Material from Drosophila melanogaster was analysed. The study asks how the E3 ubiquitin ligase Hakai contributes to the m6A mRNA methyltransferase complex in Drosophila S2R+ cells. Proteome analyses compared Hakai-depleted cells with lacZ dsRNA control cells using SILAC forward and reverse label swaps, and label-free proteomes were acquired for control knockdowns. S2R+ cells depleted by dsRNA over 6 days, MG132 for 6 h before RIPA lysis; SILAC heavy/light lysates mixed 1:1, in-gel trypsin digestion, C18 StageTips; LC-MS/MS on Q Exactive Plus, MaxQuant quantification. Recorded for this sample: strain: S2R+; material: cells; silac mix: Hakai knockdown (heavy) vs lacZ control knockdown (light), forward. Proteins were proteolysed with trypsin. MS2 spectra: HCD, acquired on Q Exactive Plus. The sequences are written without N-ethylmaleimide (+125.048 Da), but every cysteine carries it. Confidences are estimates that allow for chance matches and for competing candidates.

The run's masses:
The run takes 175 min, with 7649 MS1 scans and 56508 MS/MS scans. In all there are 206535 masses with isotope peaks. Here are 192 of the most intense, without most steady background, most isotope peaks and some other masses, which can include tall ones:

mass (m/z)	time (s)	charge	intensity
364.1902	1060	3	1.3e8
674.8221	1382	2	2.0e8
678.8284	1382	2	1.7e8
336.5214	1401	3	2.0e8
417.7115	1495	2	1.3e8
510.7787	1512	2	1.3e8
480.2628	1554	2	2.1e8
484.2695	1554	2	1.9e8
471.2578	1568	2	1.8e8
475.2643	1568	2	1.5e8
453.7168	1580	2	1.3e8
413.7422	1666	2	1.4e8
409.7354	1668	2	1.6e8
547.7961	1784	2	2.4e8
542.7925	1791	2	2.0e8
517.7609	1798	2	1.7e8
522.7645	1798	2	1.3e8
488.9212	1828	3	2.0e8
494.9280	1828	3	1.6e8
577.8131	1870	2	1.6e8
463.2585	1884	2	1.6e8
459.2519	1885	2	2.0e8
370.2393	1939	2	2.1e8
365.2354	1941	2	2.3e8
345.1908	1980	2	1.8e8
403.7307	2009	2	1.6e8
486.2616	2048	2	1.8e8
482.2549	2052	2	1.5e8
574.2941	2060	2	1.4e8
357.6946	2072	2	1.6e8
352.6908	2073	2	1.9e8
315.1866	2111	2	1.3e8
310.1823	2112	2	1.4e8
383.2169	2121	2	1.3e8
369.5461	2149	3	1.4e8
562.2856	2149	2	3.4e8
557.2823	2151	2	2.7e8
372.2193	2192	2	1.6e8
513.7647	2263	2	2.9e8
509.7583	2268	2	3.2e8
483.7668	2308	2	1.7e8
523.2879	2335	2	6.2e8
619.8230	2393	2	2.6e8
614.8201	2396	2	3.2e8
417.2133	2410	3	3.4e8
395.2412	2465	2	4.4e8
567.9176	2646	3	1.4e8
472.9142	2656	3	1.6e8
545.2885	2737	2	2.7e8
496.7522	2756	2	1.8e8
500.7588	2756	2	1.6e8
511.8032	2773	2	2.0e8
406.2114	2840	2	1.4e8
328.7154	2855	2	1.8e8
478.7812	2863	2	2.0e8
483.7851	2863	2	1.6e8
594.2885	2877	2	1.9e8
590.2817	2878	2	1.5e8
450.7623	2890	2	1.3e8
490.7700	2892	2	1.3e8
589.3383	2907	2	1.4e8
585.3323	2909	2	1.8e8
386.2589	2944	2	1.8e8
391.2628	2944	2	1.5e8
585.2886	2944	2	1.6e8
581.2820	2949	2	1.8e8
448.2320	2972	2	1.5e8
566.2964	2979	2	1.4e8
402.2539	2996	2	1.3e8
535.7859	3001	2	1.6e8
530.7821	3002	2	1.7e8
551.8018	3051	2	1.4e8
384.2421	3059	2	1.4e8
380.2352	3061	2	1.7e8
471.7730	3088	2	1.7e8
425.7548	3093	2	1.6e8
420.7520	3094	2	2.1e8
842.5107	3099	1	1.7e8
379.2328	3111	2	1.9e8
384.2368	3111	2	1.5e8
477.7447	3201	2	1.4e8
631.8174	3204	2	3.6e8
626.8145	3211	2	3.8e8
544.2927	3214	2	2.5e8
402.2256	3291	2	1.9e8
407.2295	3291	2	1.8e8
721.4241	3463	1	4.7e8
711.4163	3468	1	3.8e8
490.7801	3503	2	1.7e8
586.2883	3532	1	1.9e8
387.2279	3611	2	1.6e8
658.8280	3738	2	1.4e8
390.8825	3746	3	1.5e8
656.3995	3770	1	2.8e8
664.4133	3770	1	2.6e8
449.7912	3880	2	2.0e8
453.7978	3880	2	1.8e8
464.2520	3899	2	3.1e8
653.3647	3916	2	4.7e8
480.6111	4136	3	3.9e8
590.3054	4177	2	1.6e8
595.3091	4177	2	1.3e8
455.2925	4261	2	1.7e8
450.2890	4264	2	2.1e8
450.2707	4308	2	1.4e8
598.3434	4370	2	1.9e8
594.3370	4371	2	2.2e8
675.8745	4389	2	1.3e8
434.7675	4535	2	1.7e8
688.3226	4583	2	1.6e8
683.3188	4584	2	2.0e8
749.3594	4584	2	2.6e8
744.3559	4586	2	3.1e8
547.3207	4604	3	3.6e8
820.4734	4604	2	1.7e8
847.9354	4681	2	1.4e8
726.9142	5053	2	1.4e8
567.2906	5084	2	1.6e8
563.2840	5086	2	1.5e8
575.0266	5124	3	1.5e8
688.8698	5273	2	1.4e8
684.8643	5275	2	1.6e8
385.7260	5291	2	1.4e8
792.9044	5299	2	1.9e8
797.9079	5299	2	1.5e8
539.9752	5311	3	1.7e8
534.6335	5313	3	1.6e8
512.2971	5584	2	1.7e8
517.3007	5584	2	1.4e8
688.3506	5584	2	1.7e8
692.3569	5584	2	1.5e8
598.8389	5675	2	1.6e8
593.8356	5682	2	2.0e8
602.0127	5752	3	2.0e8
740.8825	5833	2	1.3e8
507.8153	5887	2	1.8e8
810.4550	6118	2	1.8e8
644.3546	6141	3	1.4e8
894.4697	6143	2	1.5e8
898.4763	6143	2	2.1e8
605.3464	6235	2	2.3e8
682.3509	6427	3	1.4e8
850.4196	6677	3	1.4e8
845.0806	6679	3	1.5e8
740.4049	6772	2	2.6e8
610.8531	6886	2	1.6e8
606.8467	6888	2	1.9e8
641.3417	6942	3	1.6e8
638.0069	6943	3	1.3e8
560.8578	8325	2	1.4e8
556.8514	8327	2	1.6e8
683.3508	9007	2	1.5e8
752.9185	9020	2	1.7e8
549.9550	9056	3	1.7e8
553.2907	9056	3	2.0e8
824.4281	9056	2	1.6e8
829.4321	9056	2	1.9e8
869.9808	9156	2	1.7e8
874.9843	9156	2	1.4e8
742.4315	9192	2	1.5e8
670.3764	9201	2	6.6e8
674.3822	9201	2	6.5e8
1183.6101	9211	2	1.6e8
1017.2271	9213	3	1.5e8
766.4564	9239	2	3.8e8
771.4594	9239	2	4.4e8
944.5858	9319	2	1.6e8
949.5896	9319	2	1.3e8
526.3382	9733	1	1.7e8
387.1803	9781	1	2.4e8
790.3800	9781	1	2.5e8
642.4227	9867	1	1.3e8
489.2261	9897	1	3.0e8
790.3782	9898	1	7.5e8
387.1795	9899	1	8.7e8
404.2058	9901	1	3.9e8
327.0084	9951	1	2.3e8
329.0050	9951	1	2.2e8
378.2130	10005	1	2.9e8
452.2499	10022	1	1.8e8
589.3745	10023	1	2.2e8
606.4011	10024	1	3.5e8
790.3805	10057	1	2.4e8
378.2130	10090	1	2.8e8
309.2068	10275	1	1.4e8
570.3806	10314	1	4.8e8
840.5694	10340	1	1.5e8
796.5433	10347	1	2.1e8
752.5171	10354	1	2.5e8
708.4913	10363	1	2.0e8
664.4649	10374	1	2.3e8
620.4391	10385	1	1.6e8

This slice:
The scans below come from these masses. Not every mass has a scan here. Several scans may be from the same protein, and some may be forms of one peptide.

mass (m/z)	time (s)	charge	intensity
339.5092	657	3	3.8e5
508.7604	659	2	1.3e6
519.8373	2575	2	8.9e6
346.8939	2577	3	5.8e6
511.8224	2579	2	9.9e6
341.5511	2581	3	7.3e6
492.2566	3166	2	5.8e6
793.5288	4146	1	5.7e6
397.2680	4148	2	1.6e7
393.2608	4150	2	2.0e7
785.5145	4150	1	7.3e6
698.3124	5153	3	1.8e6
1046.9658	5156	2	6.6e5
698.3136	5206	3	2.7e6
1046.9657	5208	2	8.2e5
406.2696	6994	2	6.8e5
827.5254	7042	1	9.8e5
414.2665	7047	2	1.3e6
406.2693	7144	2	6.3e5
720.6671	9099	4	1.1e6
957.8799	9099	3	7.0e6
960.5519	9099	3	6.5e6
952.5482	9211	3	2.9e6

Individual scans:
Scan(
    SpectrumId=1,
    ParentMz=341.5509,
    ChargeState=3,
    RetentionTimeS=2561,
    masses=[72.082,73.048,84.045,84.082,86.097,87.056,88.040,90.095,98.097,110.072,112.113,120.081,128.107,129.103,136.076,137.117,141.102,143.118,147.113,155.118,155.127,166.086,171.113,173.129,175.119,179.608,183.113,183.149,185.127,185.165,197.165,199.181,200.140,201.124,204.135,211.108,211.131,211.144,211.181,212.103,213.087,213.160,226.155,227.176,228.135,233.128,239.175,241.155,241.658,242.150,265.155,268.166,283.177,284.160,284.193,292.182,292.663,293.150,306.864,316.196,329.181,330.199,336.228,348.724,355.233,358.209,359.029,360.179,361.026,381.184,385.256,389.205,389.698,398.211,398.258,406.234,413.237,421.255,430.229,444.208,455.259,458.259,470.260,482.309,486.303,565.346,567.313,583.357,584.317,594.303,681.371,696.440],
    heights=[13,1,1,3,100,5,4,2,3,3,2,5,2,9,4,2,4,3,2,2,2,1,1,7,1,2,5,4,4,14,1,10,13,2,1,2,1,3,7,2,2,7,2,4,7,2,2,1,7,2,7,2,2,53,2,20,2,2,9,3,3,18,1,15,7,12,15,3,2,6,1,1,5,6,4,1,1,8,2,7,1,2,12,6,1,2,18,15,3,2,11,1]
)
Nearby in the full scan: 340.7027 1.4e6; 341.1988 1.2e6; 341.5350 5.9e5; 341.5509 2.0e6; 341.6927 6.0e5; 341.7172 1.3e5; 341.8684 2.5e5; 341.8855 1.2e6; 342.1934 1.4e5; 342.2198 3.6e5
What each peak is: 147.11 [y1 +K], 358.21 [y3 +PN], 179.61 [y3(2+)], 486.30 [y4 +K], 583.36 [y5 +P], 292.18 [y5(2+)], 696.44 [y6 +I], 348.72 [y6(2+)], 398.26 [y7(2+) +V], 228.14 [b2 +NL], 129.10 [y1-H2O], 211.11 [b2-NH3], 87.06 [a1], 200.14 [a2], 72.08 [imm(V)], 84.08 [imm(K-NH3)], 86.10 [imm(L/I)]
Best match: NLVIPKPNK (99%)
Source protein: GTPase-GDP dissociation stimulator vimar (vimar, A1Z6S7)

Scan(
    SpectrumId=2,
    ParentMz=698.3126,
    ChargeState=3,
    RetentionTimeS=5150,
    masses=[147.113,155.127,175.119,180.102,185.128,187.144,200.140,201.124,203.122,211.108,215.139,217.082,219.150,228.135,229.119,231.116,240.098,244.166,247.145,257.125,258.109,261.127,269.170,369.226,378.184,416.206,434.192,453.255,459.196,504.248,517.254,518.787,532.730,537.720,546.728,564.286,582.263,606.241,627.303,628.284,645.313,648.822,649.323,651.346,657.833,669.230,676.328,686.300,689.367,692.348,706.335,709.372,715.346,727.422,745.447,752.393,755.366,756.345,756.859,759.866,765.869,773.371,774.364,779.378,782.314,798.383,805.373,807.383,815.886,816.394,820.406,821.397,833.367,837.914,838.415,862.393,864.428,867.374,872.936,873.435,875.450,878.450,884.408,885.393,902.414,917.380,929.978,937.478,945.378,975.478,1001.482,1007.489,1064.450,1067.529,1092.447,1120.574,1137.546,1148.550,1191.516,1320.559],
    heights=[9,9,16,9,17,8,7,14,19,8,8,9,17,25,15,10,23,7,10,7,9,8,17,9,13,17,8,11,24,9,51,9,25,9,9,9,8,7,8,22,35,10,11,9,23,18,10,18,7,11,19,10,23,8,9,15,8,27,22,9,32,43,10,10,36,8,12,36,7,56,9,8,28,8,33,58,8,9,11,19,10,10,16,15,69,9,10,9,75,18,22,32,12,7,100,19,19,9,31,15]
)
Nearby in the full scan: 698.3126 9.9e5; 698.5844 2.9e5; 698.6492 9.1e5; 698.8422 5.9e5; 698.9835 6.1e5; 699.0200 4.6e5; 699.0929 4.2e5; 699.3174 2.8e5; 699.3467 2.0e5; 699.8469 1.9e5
What each peak is: 155.13 [y1 +K[Label:13C(6)15N(2)]], 269.17 [y2 +N], 416.21 [y3 +M[Oxidation]], 517.25 [y4 +T], 645.31 [y5 +Q], 773.37 [y6 +Q], 902.41 [y7 +E], 1001.48 [y8 +V], 1148.55 [y9 +F], 217.08 [b2 +TD], 669.23 [b5 +SHC], 782.31 [b6 +I], 945.38 [b7 +Y], 1092.45 [b8 +F], 546.73 [b8(2+)], 1191.52 [b9 +V], 1320.56 [b10 +E], 453.26 [y4-CH4SO], 627.30 [y5-H2O], 628.28 [y5-NH3], 709.37 [y6-CH4SO], 755.37 [y6-H2O], 756.35 [y6-NH3], 378.18 [y6-H2O(2+)], 838.42 [y7-CH4SO], 884.41 [y7-H2O], 885.39 [y7-NH3], 937.48 [y8-CH4SO], 537.72 [b8-H2O(2+)], 917.38 [a7], 1064.45 [a8], 504.25 [int(FVEQ)]
Best match: TDSHCIYFVEQQTM[Oxidation]NK[Label:13C(6)15N(2)] (99%)
Source protein: GTPase-GDP dissociation stimulator vimar (vimar, A1Z6S7)

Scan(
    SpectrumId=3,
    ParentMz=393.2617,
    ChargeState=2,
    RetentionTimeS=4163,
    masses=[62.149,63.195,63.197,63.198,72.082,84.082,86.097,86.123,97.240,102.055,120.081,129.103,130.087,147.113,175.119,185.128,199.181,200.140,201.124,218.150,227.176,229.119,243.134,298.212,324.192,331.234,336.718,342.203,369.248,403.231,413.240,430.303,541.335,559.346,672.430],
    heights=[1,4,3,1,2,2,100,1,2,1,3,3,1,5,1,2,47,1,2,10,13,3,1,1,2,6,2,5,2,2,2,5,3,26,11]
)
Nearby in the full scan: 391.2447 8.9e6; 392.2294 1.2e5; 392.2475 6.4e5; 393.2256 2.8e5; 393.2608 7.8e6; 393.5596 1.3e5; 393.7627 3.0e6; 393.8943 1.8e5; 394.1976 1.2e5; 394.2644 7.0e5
What each peak is: 147.11 [y1 +K], 218.15 [y2 +A], 331.23 [y3 +L], 430.30 [y4 +V], 559.35 [y5 +E], 672.43 [y6 +L], 336.72 [y6(2+)], 227.18 [b2 +LL], 129.10 [y1-H2O], 130.09 [y1-NH3], 200.14 [y2-H2O], 201.12 [y2-NH3], 541.34 [y5-H2O], 199.18 [a2], 185.13 [int(LA)], 229.12 [int(EV)], 243.13 [int(LE)], 324.19 [int(LEV-H2O)], 342.20 [int(LEV)], 413.24 [int(EVLA)], 72.08 [imm(V)], 84.08 [imm(K-NH3)], 86.10 [imm(L/I)], 102.06 [imm(E)]
Best match: LLEVLAK (99%)
Source protein: GTPase-GDP dissociation stimulator vimar (vimar, A1Z6S7)

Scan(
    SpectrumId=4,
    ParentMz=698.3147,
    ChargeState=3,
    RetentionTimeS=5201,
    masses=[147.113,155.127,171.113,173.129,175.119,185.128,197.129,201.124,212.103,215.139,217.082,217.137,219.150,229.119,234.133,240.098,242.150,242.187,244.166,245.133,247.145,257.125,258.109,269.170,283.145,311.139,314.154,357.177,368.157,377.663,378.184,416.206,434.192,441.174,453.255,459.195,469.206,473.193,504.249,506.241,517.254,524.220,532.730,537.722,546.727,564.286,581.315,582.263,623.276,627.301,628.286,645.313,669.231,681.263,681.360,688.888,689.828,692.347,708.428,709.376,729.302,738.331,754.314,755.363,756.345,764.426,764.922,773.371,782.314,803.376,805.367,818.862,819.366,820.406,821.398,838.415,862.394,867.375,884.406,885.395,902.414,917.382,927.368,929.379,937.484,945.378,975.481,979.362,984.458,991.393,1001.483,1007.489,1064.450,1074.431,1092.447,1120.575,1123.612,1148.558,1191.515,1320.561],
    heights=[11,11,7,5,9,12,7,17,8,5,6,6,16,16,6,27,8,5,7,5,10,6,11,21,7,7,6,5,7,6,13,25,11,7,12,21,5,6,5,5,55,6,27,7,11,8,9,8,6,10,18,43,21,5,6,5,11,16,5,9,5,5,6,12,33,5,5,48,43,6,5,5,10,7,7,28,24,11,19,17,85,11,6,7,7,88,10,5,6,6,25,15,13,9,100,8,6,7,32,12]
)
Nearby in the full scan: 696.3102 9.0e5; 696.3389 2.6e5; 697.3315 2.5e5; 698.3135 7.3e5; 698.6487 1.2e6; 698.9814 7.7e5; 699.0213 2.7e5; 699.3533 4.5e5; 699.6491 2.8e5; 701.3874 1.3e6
Same precursor as scan 2. The peaks in common include scan 2's y2, y3, y4, y5, y6, y7, y8 and y9.
What each peak is: 155.13 [y1 +K[Label:13C(6)15N(2)]], 269.17 [y2 +N], 416.21 [y3 +M[Oxidation]], 517.25 [y4 +T], 645.31 [y5 +Q], 773.37 [y6 +Q], 902.41 [y7 +E], 1001.48 [y8 +V], 1148.56 [y9 +F], 217.08 [b2 +TD], 441.17 [b4 +SH], 669.23 [b5 +C], 782.31 [b6 +I], 945.38 [b7 +Y], 473.19 [b7(2+)], 1092.45 [b8 +F], 546.73 [b8(2+)], 1191.52 [b9 +V], 1320.56 [b10 +E], 453.26 [y4-CH4SO], 581.32 [y5-CH4SO], 627.30 [y5-H2O], 628.29 [y5-NH3], 314.15 [y5-H2O(2+)], 709.38 [y6-CH4SO], 755.36 [y6-H2O], 756.35 [y6-NH3], 378.18 [y6-H2O(2+)], 838.42 [y7-CH4SO], 884.41 [y7-H2O], 885.40 [y7-NH3], 937.48 [y8-CH4SO], 984.46 [y8-NH3], 927.37 [b7-H2O], 1074.43 [b8-H2O], 537.72 [b8-H2O(2+)], 917.38 [a7], 1064.45 [a8], 201.12 [int(VE-CO)], 219.15 [int(FV-CO)], 229.12 [int(VE)], 240.10 [int(EQ-H2O)], 247.15 [int(FV)], 257.13 [int(QQ)], 258.11 [int(EQ)], 283.15 [int(YF-CO)], 311.14 [int(YF)], 357.18 [int(VEQ)], 504.25 [int(FVEQ)]
Best match: TDSHCIYFVEQQTM[Oxidation]NK[Label:13C(6)15N(2)] (99%)
Source protein: GTPase-GDP dissociation stimulator vimar (vimar, A1Z6S7)

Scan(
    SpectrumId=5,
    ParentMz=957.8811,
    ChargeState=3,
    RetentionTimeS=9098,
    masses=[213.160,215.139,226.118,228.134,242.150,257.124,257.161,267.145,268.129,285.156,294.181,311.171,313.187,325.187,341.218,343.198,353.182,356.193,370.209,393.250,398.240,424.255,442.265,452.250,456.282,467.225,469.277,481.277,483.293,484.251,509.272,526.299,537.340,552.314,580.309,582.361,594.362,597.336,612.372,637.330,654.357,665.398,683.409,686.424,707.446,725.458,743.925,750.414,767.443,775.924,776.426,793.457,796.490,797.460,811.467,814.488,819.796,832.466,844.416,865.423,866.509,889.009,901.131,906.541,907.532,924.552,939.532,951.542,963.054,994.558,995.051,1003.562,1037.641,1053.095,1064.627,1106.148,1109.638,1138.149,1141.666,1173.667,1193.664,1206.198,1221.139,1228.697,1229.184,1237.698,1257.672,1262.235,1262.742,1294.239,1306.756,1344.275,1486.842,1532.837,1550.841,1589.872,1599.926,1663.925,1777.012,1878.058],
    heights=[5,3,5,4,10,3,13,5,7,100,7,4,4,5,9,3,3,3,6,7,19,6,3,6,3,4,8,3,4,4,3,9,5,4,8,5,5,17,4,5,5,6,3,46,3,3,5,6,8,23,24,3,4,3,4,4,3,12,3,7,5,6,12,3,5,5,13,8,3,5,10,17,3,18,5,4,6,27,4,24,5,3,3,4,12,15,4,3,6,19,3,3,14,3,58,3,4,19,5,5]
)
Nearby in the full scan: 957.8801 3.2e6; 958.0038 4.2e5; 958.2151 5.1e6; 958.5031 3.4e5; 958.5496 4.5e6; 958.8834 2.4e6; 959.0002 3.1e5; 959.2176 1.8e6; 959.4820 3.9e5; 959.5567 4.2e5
What each peak is: 294.18 [y2 +FK], 393.25 [y3 +V], 686.42 [y6 +PPV], 814.49 [y7 +Q], 951.54 [y8 +H], 1064.63 [y9 +I], 1193.66 [y10 +E], 1306.76 [y11 +L], 1550.84 [y13 +PM[Oxidation]], 775.92 [y13(2+)], 1663.93 [y14 +L], 832.47 [y14(2+)], 1777.01 [y15 +I], 889.01 [y15(2+)], 1878.06 [y16 +T], 939.53 [y16(2+)], 1003.56 [y17(2+) +Q], 1053.10 [y18(2+) +V], 1109.64 [y19(2+) +L], 1138.15 [y20(2+) +G], 1173.67 [y21(2+) +A], 1237.70 [y22(2+) +Q], 1294.24 [y23(2+) +I], 285.16 [b3 +NAV], 398.24 [b4 +I], 526.30 [b5 +Q], 597.34 [b6 +A], 654.36 [b7 +G], 767.44 [b8 +L], 866.51 [b9 +V], 797.46 [y7-NH3], 1486.84 [y13-CH4SO], 1532.84 [y13-H2O], 743.93 [y13-CH4SO(2+)], 1599.93 [y14-CH4SO], 907.53 [y16-CH4SO(2+)], 995.05 [y17-NH3(2+)], 1106.15 [y20-CH4SO(2+)], 1141.67 [y21-CH4SO(2+)], 1228.70 [y22-H2O(2+)], 1229.18 [y22-NH3(2+)], 1262.24 [y23-CH4SO(2+)], 267.15 [b3-H2O], 268.13 [b3-NH3], 509.27 [b5-NH3], 580.31 [b6-NH3], 637.33 [b7-NH3], 750.41 [b8-NH3], 257.16 [a3], 213.16 [int(VI)], 215.14 [int(TI)], 226.12 [int(QP)], 228.13 [int(VQ)], 242.15 [int(IQ)], 257.12 [int(QAG)], 313.19 [int(IQA)], 325.19 [int(QTI-H2O)], 341.22 [int(VIQ)], 343.20 [int(QTI)], 370.21 [int(IQAG)], 442.27 [int(LVQT)], 456.28 [int(QTIL)], 776.43 [y13(2+) iso1], 1262.74 [y23-CH4SO(2+) iso1]
Best match: NAVIQAGLVQTILPM[Oxidation]LEIHQPPVVFK (99%)
Source protein: GTPase-GDP dissociation stimulator vimar (vimar, A1Z6S7)

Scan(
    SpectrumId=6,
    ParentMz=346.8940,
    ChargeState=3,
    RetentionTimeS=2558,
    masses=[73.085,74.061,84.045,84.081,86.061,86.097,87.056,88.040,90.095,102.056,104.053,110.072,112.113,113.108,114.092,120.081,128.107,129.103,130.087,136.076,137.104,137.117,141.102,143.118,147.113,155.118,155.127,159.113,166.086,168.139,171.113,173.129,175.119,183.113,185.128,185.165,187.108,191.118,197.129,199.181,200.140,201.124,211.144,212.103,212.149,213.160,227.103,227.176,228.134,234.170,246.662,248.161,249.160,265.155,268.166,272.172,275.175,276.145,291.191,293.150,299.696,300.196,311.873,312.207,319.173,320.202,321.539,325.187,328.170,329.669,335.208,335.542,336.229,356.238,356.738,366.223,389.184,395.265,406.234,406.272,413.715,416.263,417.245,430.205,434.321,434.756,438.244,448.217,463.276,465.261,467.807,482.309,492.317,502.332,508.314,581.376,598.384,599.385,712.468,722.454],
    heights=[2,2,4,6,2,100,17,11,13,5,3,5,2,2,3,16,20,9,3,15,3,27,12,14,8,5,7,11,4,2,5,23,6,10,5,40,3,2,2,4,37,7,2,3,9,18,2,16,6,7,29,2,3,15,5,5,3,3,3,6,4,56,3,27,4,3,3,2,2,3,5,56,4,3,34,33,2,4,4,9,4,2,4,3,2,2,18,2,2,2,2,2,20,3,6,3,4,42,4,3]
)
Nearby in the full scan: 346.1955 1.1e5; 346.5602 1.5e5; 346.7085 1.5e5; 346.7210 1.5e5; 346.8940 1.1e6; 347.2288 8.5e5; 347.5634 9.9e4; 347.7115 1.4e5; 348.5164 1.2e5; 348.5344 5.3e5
Against scan 1, this peptide measures about 16.03 Da heavier. Recurring here: scan 1's b2. Moved by the same mass, divided by the ion's charge: scan 1's y4 to 502.33, y5 to 599.39, y5(2+) to 300.20, y6 to 712.47, y6(2+) to 356.74.
What each peak is: 155.13 [y1 +K[Label:13C(6)15N(2)]], 366.22 [y3 +PN], 502.33 [y4 +K[Label:13C(6)15N(2)]], 599.39 [y5 +P], 300.20 [y5(2+)], 712.47 [y6 +I], 356.74 [y6(2+)], 406.27 [y7(2+) +V], 228.13 [b2 +NL], 137.12 [y1-H2O], 87.06 [a1], 200.14 [a2], 86.10 [imm(L/I)]
Best match: NLVIPK[Label:13C(6)15N(2)]PNK[Label:13C(6)15N(2)] (99%)
Source protein: GTPase-GDP dissociation stimulator vimar (vimar, A1Z6S7)

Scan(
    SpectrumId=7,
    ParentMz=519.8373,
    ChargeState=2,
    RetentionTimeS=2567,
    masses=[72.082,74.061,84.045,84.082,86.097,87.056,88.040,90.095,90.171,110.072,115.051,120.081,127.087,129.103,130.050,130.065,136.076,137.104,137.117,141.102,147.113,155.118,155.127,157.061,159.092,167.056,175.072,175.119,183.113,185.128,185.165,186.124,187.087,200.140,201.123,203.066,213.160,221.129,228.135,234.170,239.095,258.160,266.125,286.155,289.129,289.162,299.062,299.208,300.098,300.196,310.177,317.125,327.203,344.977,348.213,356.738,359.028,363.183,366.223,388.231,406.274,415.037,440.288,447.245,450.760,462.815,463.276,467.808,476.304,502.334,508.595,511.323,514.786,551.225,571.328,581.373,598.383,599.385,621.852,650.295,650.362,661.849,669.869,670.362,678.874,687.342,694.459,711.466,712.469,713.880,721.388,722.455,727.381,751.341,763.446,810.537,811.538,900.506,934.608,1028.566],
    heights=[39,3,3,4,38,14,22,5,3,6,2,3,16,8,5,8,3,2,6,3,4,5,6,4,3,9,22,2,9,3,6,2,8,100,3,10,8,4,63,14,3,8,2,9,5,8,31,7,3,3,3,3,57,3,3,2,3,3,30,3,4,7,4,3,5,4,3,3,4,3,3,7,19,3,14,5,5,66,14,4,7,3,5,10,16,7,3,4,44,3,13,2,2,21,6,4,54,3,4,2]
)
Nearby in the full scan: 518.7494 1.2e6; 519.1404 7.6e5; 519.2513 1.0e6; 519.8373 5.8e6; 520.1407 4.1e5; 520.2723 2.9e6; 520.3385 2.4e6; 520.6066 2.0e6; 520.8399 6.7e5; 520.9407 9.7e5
Same neutral mass as scan 6, at another charge and at about the same time. The peaks in common include that scan's y1, y3, y4, y5, y5(2+), y6, y6(2+) and y7(2+).
What each peak is: 155.13 [y1 +K[Label:13C(6)15N(2)]], 366.22 [y3 +PN], 502.33 [y4 +K[Label:13C(6)15N(2)]], 599.39 [y5 +P], 300.20 [y5(2+)], 712.47 [y6 +I], 356.74 [y6(2+)], 811.54 [y7 +V], 406.27 [y7(2+)], 462.82 [y8(2+) +L], 228.14 [b2 +NL], 327.20 [b3 +V], 440.29 [b4 +I], 137.12 [y1-H2O], 348.21 [y3-H2O], 310.18 [b3-NH3], 87.06 [a1], 200.14 [a2], 299.21 [a3], 511.32 [precursor-NH3(2+)], 185.17 [int(LV-CO)], 213.16 [int(LV)], 234.17 [int(PK[Label:13C(6)15N(2)])], 72.08 [imm(V)], 86.10 [imm(L/I)]
Best match: NLVIPK[Label:13C(6)15N(2)]PNK[Label:13C(6)15N(2)] (99%)
Source protein: GTPase-GDP dissociation stimulator vimar (vimar, A1Z6S7)

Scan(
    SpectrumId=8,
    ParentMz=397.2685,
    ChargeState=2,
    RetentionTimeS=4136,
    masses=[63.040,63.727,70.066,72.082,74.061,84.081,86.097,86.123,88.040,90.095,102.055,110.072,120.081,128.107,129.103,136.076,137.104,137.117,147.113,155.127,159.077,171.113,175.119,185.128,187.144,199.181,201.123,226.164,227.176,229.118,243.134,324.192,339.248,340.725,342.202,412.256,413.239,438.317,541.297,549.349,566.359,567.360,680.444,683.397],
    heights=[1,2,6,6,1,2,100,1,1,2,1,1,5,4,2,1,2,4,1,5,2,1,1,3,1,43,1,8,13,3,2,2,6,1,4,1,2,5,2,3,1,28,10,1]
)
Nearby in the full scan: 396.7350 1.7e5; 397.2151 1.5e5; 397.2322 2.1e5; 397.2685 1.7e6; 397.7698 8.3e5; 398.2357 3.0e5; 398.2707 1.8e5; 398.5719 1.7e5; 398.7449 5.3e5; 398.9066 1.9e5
Relative to scan 3, the neutral mass is about 8.01 Da heavier. The peaks in common include that scan's b2. Shifted by that mass: that scan's y1 to 155.13, y2 to 226.16, y3 to 339.25, y4 to 438.32, y5 to 567.36.
What each peak is: 155.13 [y1 +K[Label:13C(6)15N(2)]], 226.16 [y2 +A], 339.25 [y3 +L], 438.32 [y4 +V], 567.36 [y5 +E], 680.44 [y6 +L], 340.73 [y6(2+)], 227.18 [b2 +LL], 137.12 [y1-H2O], 549.35 [y5-H2O], 199.18 [a2], 185.13 [int(LA)], 201.12 [int(EV-CO)], 229.12 [int(EV)], 243.13 [int(LE)], 324.19 [int(LEV-H2O)], 342.20 [int(LEV)], 413.24 [int(EVLA)], 72.08 [imm(V)], 86.10 [imm(L/I)], 102.06 [imm(E)]
Best match: LLEVLAK[Label:13C(6)15N(2)] (99%)
Source protein: GTPase-GDP dissociation stimulator vimar (vimar, A1Z6S7)

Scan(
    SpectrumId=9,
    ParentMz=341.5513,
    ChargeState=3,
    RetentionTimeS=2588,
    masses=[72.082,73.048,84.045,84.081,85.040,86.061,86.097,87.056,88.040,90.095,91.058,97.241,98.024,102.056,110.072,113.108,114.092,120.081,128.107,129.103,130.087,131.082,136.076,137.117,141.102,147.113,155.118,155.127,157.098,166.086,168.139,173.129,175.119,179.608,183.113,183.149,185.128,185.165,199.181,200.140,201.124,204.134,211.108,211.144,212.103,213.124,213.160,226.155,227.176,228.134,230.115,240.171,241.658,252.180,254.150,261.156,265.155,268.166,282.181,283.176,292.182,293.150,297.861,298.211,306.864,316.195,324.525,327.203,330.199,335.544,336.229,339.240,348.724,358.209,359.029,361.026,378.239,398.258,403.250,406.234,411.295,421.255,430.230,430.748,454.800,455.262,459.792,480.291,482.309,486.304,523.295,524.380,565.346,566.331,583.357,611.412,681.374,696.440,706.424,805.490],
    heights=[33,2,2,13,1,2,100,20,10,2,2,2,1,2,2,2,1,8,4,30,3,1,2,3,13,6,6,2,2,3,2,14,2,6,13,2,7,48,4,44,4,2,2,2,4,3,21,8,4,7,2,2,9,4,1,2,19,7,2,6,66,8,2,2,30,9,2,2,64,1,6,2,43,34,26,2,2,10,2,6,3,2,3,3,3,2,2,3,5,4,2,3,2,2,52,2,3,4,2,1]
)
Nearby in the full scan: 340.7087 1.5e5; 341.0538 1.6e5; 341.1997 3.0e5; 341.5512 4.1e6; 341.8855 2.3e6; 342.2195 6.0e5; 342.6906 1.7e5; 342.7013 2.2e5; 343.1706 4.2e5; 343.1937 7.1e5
The same precursor as scan 1 and at about the same time. Shared peaks include that scan's y3, y3(2+), y4, y5, y5(2+), y6, y6(2+) and y7(2+).
What each peak is: 147.11 [y1 +K], 261.16 [y2 +N], 131.08 [y2(2+)], 358.21 [y3 +P], 179.61 [y3(2+)], 486.30 [y4 +K], 583.36 [y5 +P], 292.18 [y5(2+)], 696.44 [y6 +I], 348.72 [y6(2+)], 398.26 [y7(2+) +V], 454.80 [y8(2+) +L], 228.13 [b2 +NL], 327.20 [b3 +V], 129.10 [y1-H2O], 130.09 [y1-NH3], 566.33 [y5-NH3], 211.11 [b2-NH3], 87.06 [a1], 200.14 [a2], 335.54 [precursor-H2O(3+)], 183.15 [int(IP-CO)], 185.17 [int(LV-CO)], 211.14 [int(IP)], 212.10 [int(PN)], 213.16 [int(LV)], 226.16 [int(PK)], 339.24 [int(IPK)], 72.08 [imm(V)], 84.08 [imm(K-NH3)], 86.10 [imm(L/I)]
Best match: NLVIPKPNK (99%)
Source protein: GTPase-GDP dissociation stimulator vimar (vimar, A1Z6S7)

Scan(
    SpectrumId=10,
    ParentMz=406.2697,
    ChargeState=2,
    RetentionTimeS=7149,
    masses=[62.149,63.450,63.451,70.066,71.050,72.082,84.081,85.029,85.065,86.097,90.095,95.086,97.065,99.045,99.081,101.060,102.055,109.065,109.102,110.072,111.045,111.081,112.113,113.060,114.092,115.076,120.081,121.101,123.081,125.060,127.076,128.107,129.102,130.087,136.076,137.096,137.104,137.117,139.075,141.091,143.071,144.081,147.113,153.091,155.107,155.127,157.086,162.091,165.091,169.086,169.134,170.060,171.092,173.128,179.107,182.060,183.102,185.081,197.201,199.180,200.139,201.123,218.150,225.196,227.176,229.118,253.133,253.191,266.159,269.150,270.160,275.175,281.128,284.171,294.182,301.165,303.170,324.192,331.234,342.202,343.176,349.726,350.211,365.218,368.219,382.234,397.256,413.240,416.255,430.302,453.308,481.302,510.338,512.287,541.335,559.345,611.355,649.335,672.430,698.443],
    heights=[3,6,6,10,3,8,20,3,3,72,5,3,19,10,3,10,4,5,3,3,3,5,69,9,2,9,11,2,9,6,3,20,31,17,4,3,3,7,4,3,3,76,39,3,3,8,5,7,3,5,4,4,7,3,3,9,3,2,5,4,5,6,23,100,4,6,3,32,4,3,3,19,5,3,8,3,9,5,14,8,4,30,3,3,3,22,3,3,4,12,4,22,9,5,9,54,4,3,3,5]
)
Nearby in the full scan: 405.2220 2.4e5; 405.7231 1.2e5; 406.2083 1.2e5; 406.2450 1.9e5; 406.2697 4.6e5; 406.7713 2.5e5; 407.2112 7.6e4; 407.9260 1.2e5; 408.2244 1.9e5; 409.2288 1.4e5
Relative to scan 3, this peptide measures about 26.02 Da heavier. Recurring here: scan 3's y1, y2, y3, y4, y5 and y6. Moved by the same mass: that scan's b2 to 253.19.
What each peak is: 147.11 [y1 +K], 218.15 [y2 +A], 331.23 [y3 +L], 430.30 [y4 +V], 559.35 [y5 +E], 672.43 [y6 +L], 253.19 [b2 +[Delta:H(2)C(2)]-LL], 382.23 [b3 +E], 481.30 [b4 +V], 129.10 [y1-H2O], 130.09 [y1-NH3], 200.14 [y2-H2O], 201.12 [y2-NH3], 541.34 [y5-H2O], 112.11 [a1], 225.20 [a2], 453.31 [a4], 229.12 [int(EV)], 324.19 [int(LEV-H2O)], 342.20 [int(LEV)], 413.24 [int(EVLA)], 72.08 [imm(V)], 84.08 [imm(K-NH3)], 86.10 [imm(L/I)], 102.06 [imm(E)]
Best match: [Delta:H(2)C(2)]-LLEVLAK (85%)
Source protein: GTPase-GDP dissociation stimulator vimar (vimar, A1Z6S7)

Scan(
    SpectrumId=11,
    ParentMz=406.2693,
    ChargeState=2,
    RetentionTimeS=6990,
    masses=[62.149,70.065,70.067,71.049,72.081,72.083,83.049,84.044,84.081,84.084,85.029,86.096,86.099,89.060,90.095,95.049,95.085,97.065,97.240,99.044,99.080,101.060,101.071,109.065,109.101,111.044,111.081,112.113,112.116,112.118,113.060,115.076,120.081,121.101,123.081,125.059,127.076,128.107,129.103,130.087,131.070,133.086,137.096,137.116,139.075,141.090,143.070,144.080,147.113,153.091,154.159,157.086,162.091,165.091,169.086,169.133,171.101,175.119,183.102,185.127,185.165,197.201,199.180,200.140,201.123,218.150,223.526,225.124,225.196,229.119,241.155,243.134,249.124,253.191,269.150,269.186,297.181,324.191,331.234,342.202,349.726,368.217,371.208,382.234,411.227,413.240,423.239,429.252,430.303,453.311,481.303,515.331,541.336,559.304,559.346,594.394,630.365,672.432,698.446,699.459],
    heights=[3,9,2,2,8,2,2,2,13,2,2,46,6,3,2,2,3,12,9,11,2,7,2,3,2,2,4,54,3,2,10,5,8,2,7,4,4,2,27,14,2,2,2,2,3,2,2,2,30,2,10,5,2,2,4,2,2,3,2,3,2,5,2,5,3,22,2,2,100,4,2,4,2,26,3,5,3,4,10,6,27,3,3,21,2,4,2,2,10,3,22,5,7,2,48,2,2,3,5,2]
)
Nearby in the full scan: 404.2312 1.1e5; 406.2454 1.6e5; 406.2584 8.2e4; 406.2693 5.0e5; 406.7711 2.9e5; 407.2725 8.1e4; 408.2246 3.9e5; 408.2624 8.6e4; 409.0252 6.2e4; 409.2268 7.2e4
Same precursor as scan 10, but 3 min earlier. Recurring here: that scan's b3, b4, y1, y2, y3, y4, y5 and y6.
What each peak is: 147.11 [y1 +K], 218.15 [y2 +A], 331.23 [y3 +L], 430.30 [y4 +V], 559.35 [y5 +E], 672.43 [y6 +L], 253.19 [b2 +[Delta:H(2)C(2)]-LL], 382.23 [b3 +E], 481.30 [b4 +V], 129.10 [y1-H2O], 130.09 [y1-NH3], 200.14 [y2-H2O], 201.12 [y2-NH3], 541.34 [y5-H2O], 112.11 [a1], 225.20 [a2], 453.31 [a4], 185.13 [int(LA)], 225.12 [int(LE-H2O)], 229.12 [int(EV)], 243.13 [int(LE)], 324.19 [int(LEV-H2O)], 342.20 [int(LEV)], 413.24 [int(EVLA)], 72.08 [imm(V)], 84.04 [imm(E-H2O)], 84.08 [imm(K-NH3)], 86.10 [imm(L/I)]
Best match: [Delta:H(2)C(2)]-LLEVLAK (80%)
Source protein: GTPase-GDP dissociation stimulator vimar (vimar, A1Z6S7), if the peptide is right

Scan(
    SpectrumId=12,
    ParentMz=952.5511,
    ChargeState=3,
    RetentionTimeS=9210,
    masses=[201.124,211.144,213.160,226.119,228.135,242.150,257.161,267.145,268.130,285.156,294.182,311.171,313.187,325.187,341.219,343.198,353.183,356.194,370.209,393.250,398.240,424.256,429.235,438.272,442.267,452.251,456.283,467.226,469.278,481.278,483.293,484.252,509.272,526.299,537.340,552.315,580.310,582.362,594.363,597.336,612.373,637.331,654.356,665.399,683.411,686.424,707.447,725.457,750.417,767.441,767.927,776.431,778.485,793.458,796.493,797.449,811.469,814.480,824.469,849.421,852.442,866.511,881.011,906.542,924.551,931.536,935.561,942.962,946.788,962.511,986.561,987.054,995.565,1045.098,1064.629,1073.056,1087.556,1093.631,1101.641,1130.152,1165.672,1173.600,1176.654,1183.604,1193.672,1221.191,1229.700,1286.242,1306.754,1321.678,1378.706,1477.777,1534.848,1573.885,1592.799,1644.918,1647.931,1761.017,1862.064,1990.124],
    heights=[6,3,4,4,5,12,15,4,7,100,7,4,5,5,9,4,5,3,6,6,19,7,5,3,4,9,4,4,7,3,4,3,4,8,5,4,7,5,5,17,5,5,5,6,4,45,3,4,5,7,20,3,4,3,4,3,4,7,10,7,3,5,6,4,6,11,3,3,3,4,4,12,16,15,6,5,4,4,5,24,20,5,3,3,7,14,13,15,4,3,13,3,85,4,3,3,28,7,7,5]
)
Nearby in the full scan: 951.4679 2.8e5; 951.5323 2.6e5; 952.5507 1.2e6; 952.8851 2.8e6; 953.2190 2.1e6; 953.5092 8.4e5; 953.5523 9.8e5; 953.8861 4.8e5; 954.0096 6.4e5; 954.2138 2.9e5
Relative to scan 5, the neutral mass is about 15.99 Da lighter. Shared peaks include that scan's b9, y2, y3, y6, y7, y9, y10 and y11. Shifted by that mass, divided by the ion's charge: that scan's y13 to 1534.85, y13(2+) to 767.93, y14 to 1647.93, y14(2+) to 824.47, y15 to 1761.02.
What each peak is: 294.18 [y2 +FK], 393.25 [y3 +V], 686.42 [y6 +PPV], 814.48 [y7 +Q], 1064.63 [y9 +IH], 1193.67 [y10 +E], 1306.75 [y11 +L], 1534.85 [y13 +PM], 767.93 [y13(2+)], 1647.93 [y14 +L], 824.47 [y14(2+)], 1761.02 [y15 +I], 881.01 [y15(2+)], 1862.06 [y16 +T], 931.54 [y16(2+)], 1990.12 [y17 +Q], 995.57 [y17(2+)], 1045.10 [y18(2+) +V], 1101.64 [y19(2+) +L], 1130.15 [y20(2+) +G], 1165.67 [y21(2+) +A], 1229.70 [y22(2+) +Q], 1286.24 [y23(2+) +I], 285.16 [b3 +NAV], 398.24 [b4 +I], 526.30 [b5 +Q], 597.34 [b6 +A], 654.36 [b7 +G], 767.44 [b8 +L], 866.51 [b9 +V], 986.56 [y17-H2O(2+)], 987.05 [y17-NH3(2+)], 1221.19 [y22-NH3(2+)], 267.15 [b3-H2O], 268.13 [b3-NH3], 509.27 [b5-NH3], 580.31 [b6-NH3], 637.33 [b7-NH3], 750.42 [b8-NH3], 257.16 [a3], 211.14 [int(LP)], 213.16 [int(VI)], 226.12 [int(QP)], 228.14 [int(VQ)], 242.15 [int(IQ)], 313.19 [int(IQA)], 325.19 [int(QTI-H2O)], 341.22 [int(VIQ)], 343.20 [int(QTI)], 370.21 [int(IQAG)], 442.27 [int(LVQT)], 456.28 [int(QTIL)]
Best match: NAVIQAGLVQTILPMLEIHQPPVVFK (99%)
Source protein: GTPase-GDP dissociation stimulator vimar (vimar, A1Z6S7)

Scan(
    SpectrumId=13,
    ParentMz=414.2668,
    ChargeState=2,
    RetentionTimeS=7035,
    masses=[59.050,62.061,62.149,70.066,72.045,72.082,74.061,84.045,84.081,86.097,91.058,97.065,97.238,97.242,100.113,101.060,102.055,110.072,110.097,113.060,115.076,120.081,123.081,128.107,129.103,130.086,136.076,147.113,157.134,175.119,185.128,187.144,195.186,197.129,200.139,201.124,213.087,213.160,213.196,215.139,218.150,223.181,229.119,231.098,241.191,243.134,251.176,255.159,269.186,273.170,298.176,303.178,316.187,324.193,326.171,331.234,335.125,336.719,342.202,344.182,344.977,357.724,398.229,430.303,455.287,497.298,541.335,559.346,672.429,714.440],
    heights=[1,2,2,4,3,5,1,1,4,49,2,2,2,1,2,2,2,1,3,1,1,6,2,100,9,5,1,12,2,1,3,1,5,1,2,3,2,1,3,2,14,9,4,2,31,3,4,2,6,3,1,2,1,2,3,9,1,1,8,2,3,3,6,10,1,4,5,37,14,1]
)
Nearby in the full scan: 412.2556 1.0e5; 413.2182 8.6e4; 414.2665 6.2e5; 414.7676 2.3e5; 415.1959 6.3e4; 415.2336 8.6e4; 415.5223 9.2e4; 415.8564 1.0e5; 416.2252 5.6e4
Relative to scan 3, the neutral mass is about 42.01 Da heavier. Shared peaks include scan 3's y1, y2, y3, y4, y5, y6 and y6(2+). Moved by the same mass: scan 3's b2 to 269.19.
What each peak is: 147.11 [y1 +K], 218.15 [y2 +A], 331.23 [y3 +L], 430.30 [y4 +V], 559.35 [y5 +E], 672.43 [y6 +L], 336.72 [y6(2+)], 269.19 [b2 +[Acetyl]-LL], 398.23 [b3 +E], 497.30 [b4 +V], 129.10 [y1-H2O], 130.09 [y1-NH3], 200.14 [y2-H2O], 201.12 [y2-NH3], 541.34 [y5-H2O], 251.18 [b2-H2O], 128.11 [a1], 241.19 [a2], 157.13 [int(LA-CO)], 185.13 [int(LA)], 213.16 [int(VL)], 215.14 [int(LE-CO)], 229.12 [int(EV)], 243.13 [int(LE)], 324.19 [int(LEV-H2O)], 342.20 [int(LEV)], 455.29 [int(LEVL)], 72.08 [imm(V)], 84.05 [imm(E-H2O)], 84.08 [imm(K-NH3)], 86.10 [imm(L/I)], 102.06 [imm(E)]
Best match: [Acetyl]-LLEVLAK (85%)
Source protein: GTPase-GDP dissociation stimulator vimar (vimar, A1Z6S7)

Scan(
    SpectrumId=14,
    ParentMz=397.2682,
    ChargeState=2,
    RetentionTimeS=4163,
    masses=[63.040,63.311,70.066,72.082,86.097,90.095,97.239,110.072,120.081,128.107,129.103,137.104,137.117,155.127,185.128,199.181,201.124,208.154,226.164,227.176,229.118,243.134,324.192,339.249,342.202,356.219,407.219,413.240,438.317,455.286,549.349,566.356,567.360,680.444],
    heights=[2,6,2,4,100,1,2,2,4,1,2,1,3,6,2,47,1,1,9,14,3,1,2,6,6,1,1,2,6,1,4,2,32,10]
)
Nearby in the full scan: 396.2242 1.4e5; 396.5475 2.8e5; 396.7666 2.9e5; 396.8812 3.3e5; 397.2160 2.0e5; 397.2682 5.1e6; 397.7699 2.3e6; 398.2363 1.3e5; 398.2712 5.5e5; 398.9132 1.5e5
The same precursor as scan 8 and at about the same time. Shared peaks include that scan's b2, y1, y2, y3, y4, y5 and y6.
What each peak is: 155.13 [y1 +K[Label:13C(6)15N(2)]], 226.16 [y2 +A], 339.25 [y3 +L], 438.32 [y4 +V], 567.36 [y5 +E], 680.44 [y6 +L], 227.18 [b2 +LL], 356.22 [b3 +E], 455.29 [b4 +V], 137.12 [y1-H2O], 208.15 [y2-H2O], 549.35 [y5-H2O], 199.18 [a2], 185.13 [int(LA)], 201.12 [int(EV-CO)], 229.12 [int(EV)], 243.13 [int(LE)], 324.19 [int(LEV-H2O)], 342.20 [int(LEV)], 413.24 [int(EVLA)], 72.08 [imm(V)], 86.10 [imm(L/I)]
Best match: LLEVLAK[Label:13C(6)15N(2)] (99%)
Source protein: GTPase-GDP dissociation stimulator vimar (vimar, A1Z6S7)

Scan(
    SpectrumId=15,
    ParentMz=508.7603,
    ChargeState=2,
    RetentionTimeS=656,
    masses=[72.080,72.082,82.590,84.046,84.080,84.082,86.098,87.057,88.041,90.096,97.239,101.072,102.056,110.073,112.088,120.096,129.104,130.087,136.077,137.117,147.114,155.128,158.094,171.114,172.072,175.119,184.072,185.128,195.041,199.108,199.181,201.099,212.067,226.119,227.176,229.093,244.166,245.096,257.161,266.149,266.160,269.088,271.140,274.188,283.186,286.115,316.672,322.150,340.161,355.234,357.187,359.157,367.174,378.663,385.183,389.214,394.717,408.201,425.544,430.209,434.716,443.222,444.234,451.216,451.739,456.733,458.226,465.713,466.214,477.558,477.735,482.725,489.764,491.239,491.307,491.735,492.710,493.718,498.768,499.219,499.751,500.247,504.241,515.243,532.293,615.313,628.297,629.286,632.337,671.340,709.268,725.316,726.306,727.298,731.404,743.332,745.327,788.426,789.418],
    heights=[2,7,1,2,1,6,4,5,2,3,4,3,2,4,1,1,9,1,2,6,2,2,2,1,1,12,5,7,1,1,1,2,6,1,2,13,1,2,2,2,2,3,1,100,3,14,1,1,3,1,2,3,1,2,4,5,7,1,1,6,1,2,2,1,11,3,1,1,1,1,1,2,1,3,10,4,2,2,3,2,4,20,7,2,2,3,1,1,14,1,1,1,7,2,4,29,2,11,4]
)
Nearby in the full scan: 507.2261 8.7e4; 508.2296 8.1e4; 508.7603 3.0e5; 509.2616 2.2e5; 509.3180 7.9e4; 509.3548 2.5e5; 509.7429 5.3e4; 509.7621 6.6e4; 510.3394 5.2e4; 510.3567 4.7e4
What each peak is: 175.12 [y1 +R], 274.19 [y2 +V], 389.21 [y3 +D], 504.24 [y4 +D], 632.34 [y5 +K], 316.67 [y5(2+)], 731.40 [y6 +V], 788.43 [y7 +G], 394.72 [y7(2+)], 451.74 [y8(2+) +N], 229.09 [b2 +NN], 286.12 [b3 +G], 385.18 [b4 +V], 743.33 [b7 +KDD], 158.09 [y1-NH3], 257.16 [y2-NH3], 615.31 [y5-NH3], 443.22 [y8-NH3(2+)], 212.07 [b2-NH3], 269.09 [b3-NH3], 367.17 [b4-H2O], 725.32 [b7-H2O], 726.31 [b7-NH3], 87.06 [a1], 201.10 [a2], 357.19 [a4], 499.75 [precursor-H2O(2+)], 500.25 [precursor-NH3(2+)], 172.07 [int(NG)], 271.14 [int(NGV)], 359.16 [int(KDD)], 458.23 [int(VKDD)], 72.08 [imm(V)], 84.08 [imm(K-NH3)], 112.09 [imm(R-NH3)]
Best match: NNGVKDDVR (99%)
Source protein: GTPase-GDP dissociation stimulator vimar (vimar, A1Z6S7)

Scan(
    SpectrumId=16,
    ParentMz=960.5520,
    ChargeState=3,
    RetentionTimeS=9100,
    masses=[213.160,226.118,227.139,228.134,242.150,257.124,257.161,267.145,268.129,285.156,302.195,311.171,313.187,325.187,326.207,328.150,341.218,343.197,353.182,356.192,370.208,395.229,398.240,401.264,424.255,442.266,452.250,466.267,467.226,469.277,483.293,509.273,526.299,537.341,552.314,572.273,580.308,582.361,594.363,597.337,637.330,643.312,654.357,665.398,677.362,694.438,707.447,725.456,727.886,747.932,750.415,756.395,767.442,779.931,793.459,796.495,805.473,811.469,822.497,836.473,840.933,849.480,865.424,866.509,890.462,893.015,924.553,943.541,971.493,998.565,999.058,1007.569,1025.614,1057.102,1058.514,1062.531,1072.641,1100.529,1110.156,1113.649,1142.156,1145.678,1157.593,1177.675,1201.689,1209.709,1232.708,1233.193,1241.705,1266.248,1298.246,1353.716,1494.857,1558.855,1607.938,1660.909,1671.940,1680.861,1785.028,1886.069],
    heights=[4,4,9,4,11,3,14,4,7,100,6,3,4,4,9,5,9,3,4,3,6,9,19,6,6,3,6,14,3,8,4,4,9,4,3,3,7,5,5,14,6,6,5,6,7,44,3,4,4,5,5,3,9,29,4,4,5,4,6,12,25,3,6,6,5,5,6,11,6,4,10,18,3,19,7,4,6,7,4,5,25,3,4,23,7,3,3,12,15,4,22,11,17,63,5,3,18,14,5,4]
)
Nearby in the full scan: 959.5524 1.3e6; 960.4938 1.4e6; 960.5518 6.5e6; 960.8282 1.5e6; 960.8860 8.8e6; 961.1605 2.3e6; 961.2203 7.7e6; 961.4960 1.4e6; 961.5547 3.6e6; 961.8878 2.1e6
Compared with scan 5, the neutral mass is about 8.01 Da heavier. The peaks in common include scan 5's b3, b4, b5, b6, b7, b8 and b9. Moved by the same mass: scan 5's y2 to 302.20, y3 to 401.26, y6 to 694.44, y7 to 822.50, y9 to 1072.64.
What each peak is: 302.20 [y2 +FK[Label:13C(6)15N(2)]], 401.26 [y3 +V], 694.44 [y6 +PPV], 822.50 [y7 +Q], 1072.64 [y9 +IH], 1201.69 [y10 +E], 1558.86 [y13 +PM[Oxidation]L], 779.93 [y13(2+)], 1671.94 [y14 +L], 836.47 [y14(2+)], 1785.03 [y15 +I], 893.02 [y15(2+)], 1886.07 [y16 +T], 943.54 [y16(2+)], 1007.57 [y17(2+) +Q], 1057.10 [y18(2+) +V], 1113.65 [y19(2+) +L], 1142.16 [y20(2+) +G], 1177.68 [y21(2+) +A], 1241.71 [y22(2+) +Q], 1298.25 [y23(2+) +I], 285.16 [b3 +NAV], 398.24 [b4 +I], 526.30 [b5 +Q], 597.34 [b6 +A], 654.36 [b7 +G], 767.44 [b8 +L], 866.51 [b9 +V], 805.47 [y7-NH3], 1494.86 [y13-CH4SO], 747.93 [y13-CH4SO(2+)], 1607.94 [y14-CH4SO], 998.57 [y17-H2O(2+)], 999.06 [y17-NH3(2+)], 1110.16 [y20-CH4SO(2+)], 1145.68 [y21-CH4SO(2+)], 1209.71 [y22-CH4SO(2+)], 1232.71 [y22-H2O(2+)], 1233.19 [y22-NH3(2+)], 1266.25 [y23-CH4SO(2+)], 267.15 [b3-H2O], 268.13 [b3-NH3], 509.27 [b5-NH3], 580.31 [b6-NH3], 637.33 [b7-NH3], 750.42 [b8-NH3], 849.48 [b9-NH3], 257.16 [a3], 213.16 [int(VI)], 226.12 [int(QP)], 228.13 [int(VQ)], 242.15 [int(IQ)], 257.12 [int(QAG)], 313.19 [int(IQA)], 325.19 [int(QTI-H2O)], 341.22 [int(VIQ)], 343.20 [int(QTI)], 370.21 [int(IQAG)], 442.27 [int(LVQT)]
Best match: NAVIQAGLVQTILPM[Oxidation]LEIHQPPVVFK[Label:13C(6)15N(2)] (99%)
Source protein: GTPase-GDP dissociation stimulator vimar (vimar, A1Z6S7)

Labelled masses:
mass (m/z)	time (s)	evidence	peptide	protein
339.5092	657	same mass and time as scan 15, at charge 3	NNGVKDDVR	vimar
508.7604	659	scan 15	NNGVKDDVR	vimar
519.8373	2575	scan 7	NLVIPK[Label:13C(6)15N(2)]PNK[Label:13C(6)15N(2)]	vimar
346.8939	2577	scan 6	NLVIPK[Label:13C(6)15N(2)]PNK[Label:13C(6)15N(2)]	vimar
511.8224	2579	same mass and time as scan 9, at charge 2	NLVIPKPNK	vimar
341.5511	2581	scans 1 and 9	NLVIPKPNK	vimar
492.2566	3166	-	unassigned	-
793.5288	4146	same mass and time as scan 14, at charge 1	LLEVLAK[Label:13C(6)15N(2)]	vimar
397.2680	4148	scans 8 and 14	LLEVLAK[Label:13C(6)15N(2)]	vimar
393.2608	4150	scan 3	LLEVLAK	vimar
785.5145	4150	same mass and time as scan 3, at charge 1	LLEVLAK	vimar
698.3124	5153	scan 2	TDSHCIYFVEQQTM[Oxidation]NK[Label:13C(6)15N(2)]	vimar
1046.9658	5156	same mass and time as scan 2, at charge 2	TDSHCIYFVEQQTM[Oxidation]NK[Label:13C(6)15N(2)]	vimar
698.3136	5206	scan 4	TDSHCIYFVEQQTM[Oxidation]NK[Label:13C(6)15N(2)]	vimar
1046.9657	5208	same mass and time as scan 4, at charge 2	TDSHCIYFVEQQTM[Oxidation]NK[Label:13C(6)15N(2)]	vimar
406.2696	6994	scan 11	[Delta:H(2)C(2)]-LLEVLAK (uncertain)	vimar, if the peptide is right
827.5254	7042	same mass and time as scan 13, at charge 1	[Acetyl]-LLEVLAK	vimar
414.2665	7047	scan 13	[Acetyl]-LLEVLAK	vimar
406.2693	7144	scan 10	[Delta:H(2)C(2)]-LLEVLAK	vimar
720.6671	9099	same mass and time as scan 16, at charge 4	NAVIQAGLVQTILPM[Oxidation]LEIHQPPVVFK[Label:13C(6)15N(2)]	vimar
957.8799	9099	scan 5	NAVIQAGLVQTILPM[Oxidation]LEIHQPPVVFK	vimar
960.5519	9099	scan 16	NAVIQAGLVQTILPM[Oxidation]LEIHQPPVVFK[Label:13C(6)15N(2)]	vimar
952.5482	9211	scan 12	NAVIQAGLVQTILPMLEIHQPPVVFK	vimar

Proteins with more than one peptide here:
- Scans 1, 2, 3, 4, 5, 6, 7, 8, 9, 10, 12, 13, 14, 15 and 16: 5 peptides of GTPase-GDP dissociation stimulator vimar (vimar, A1Z6S7). These scans cover residues 346-377 and 388-422 of its 635 residues. Scan 11 may belong here too.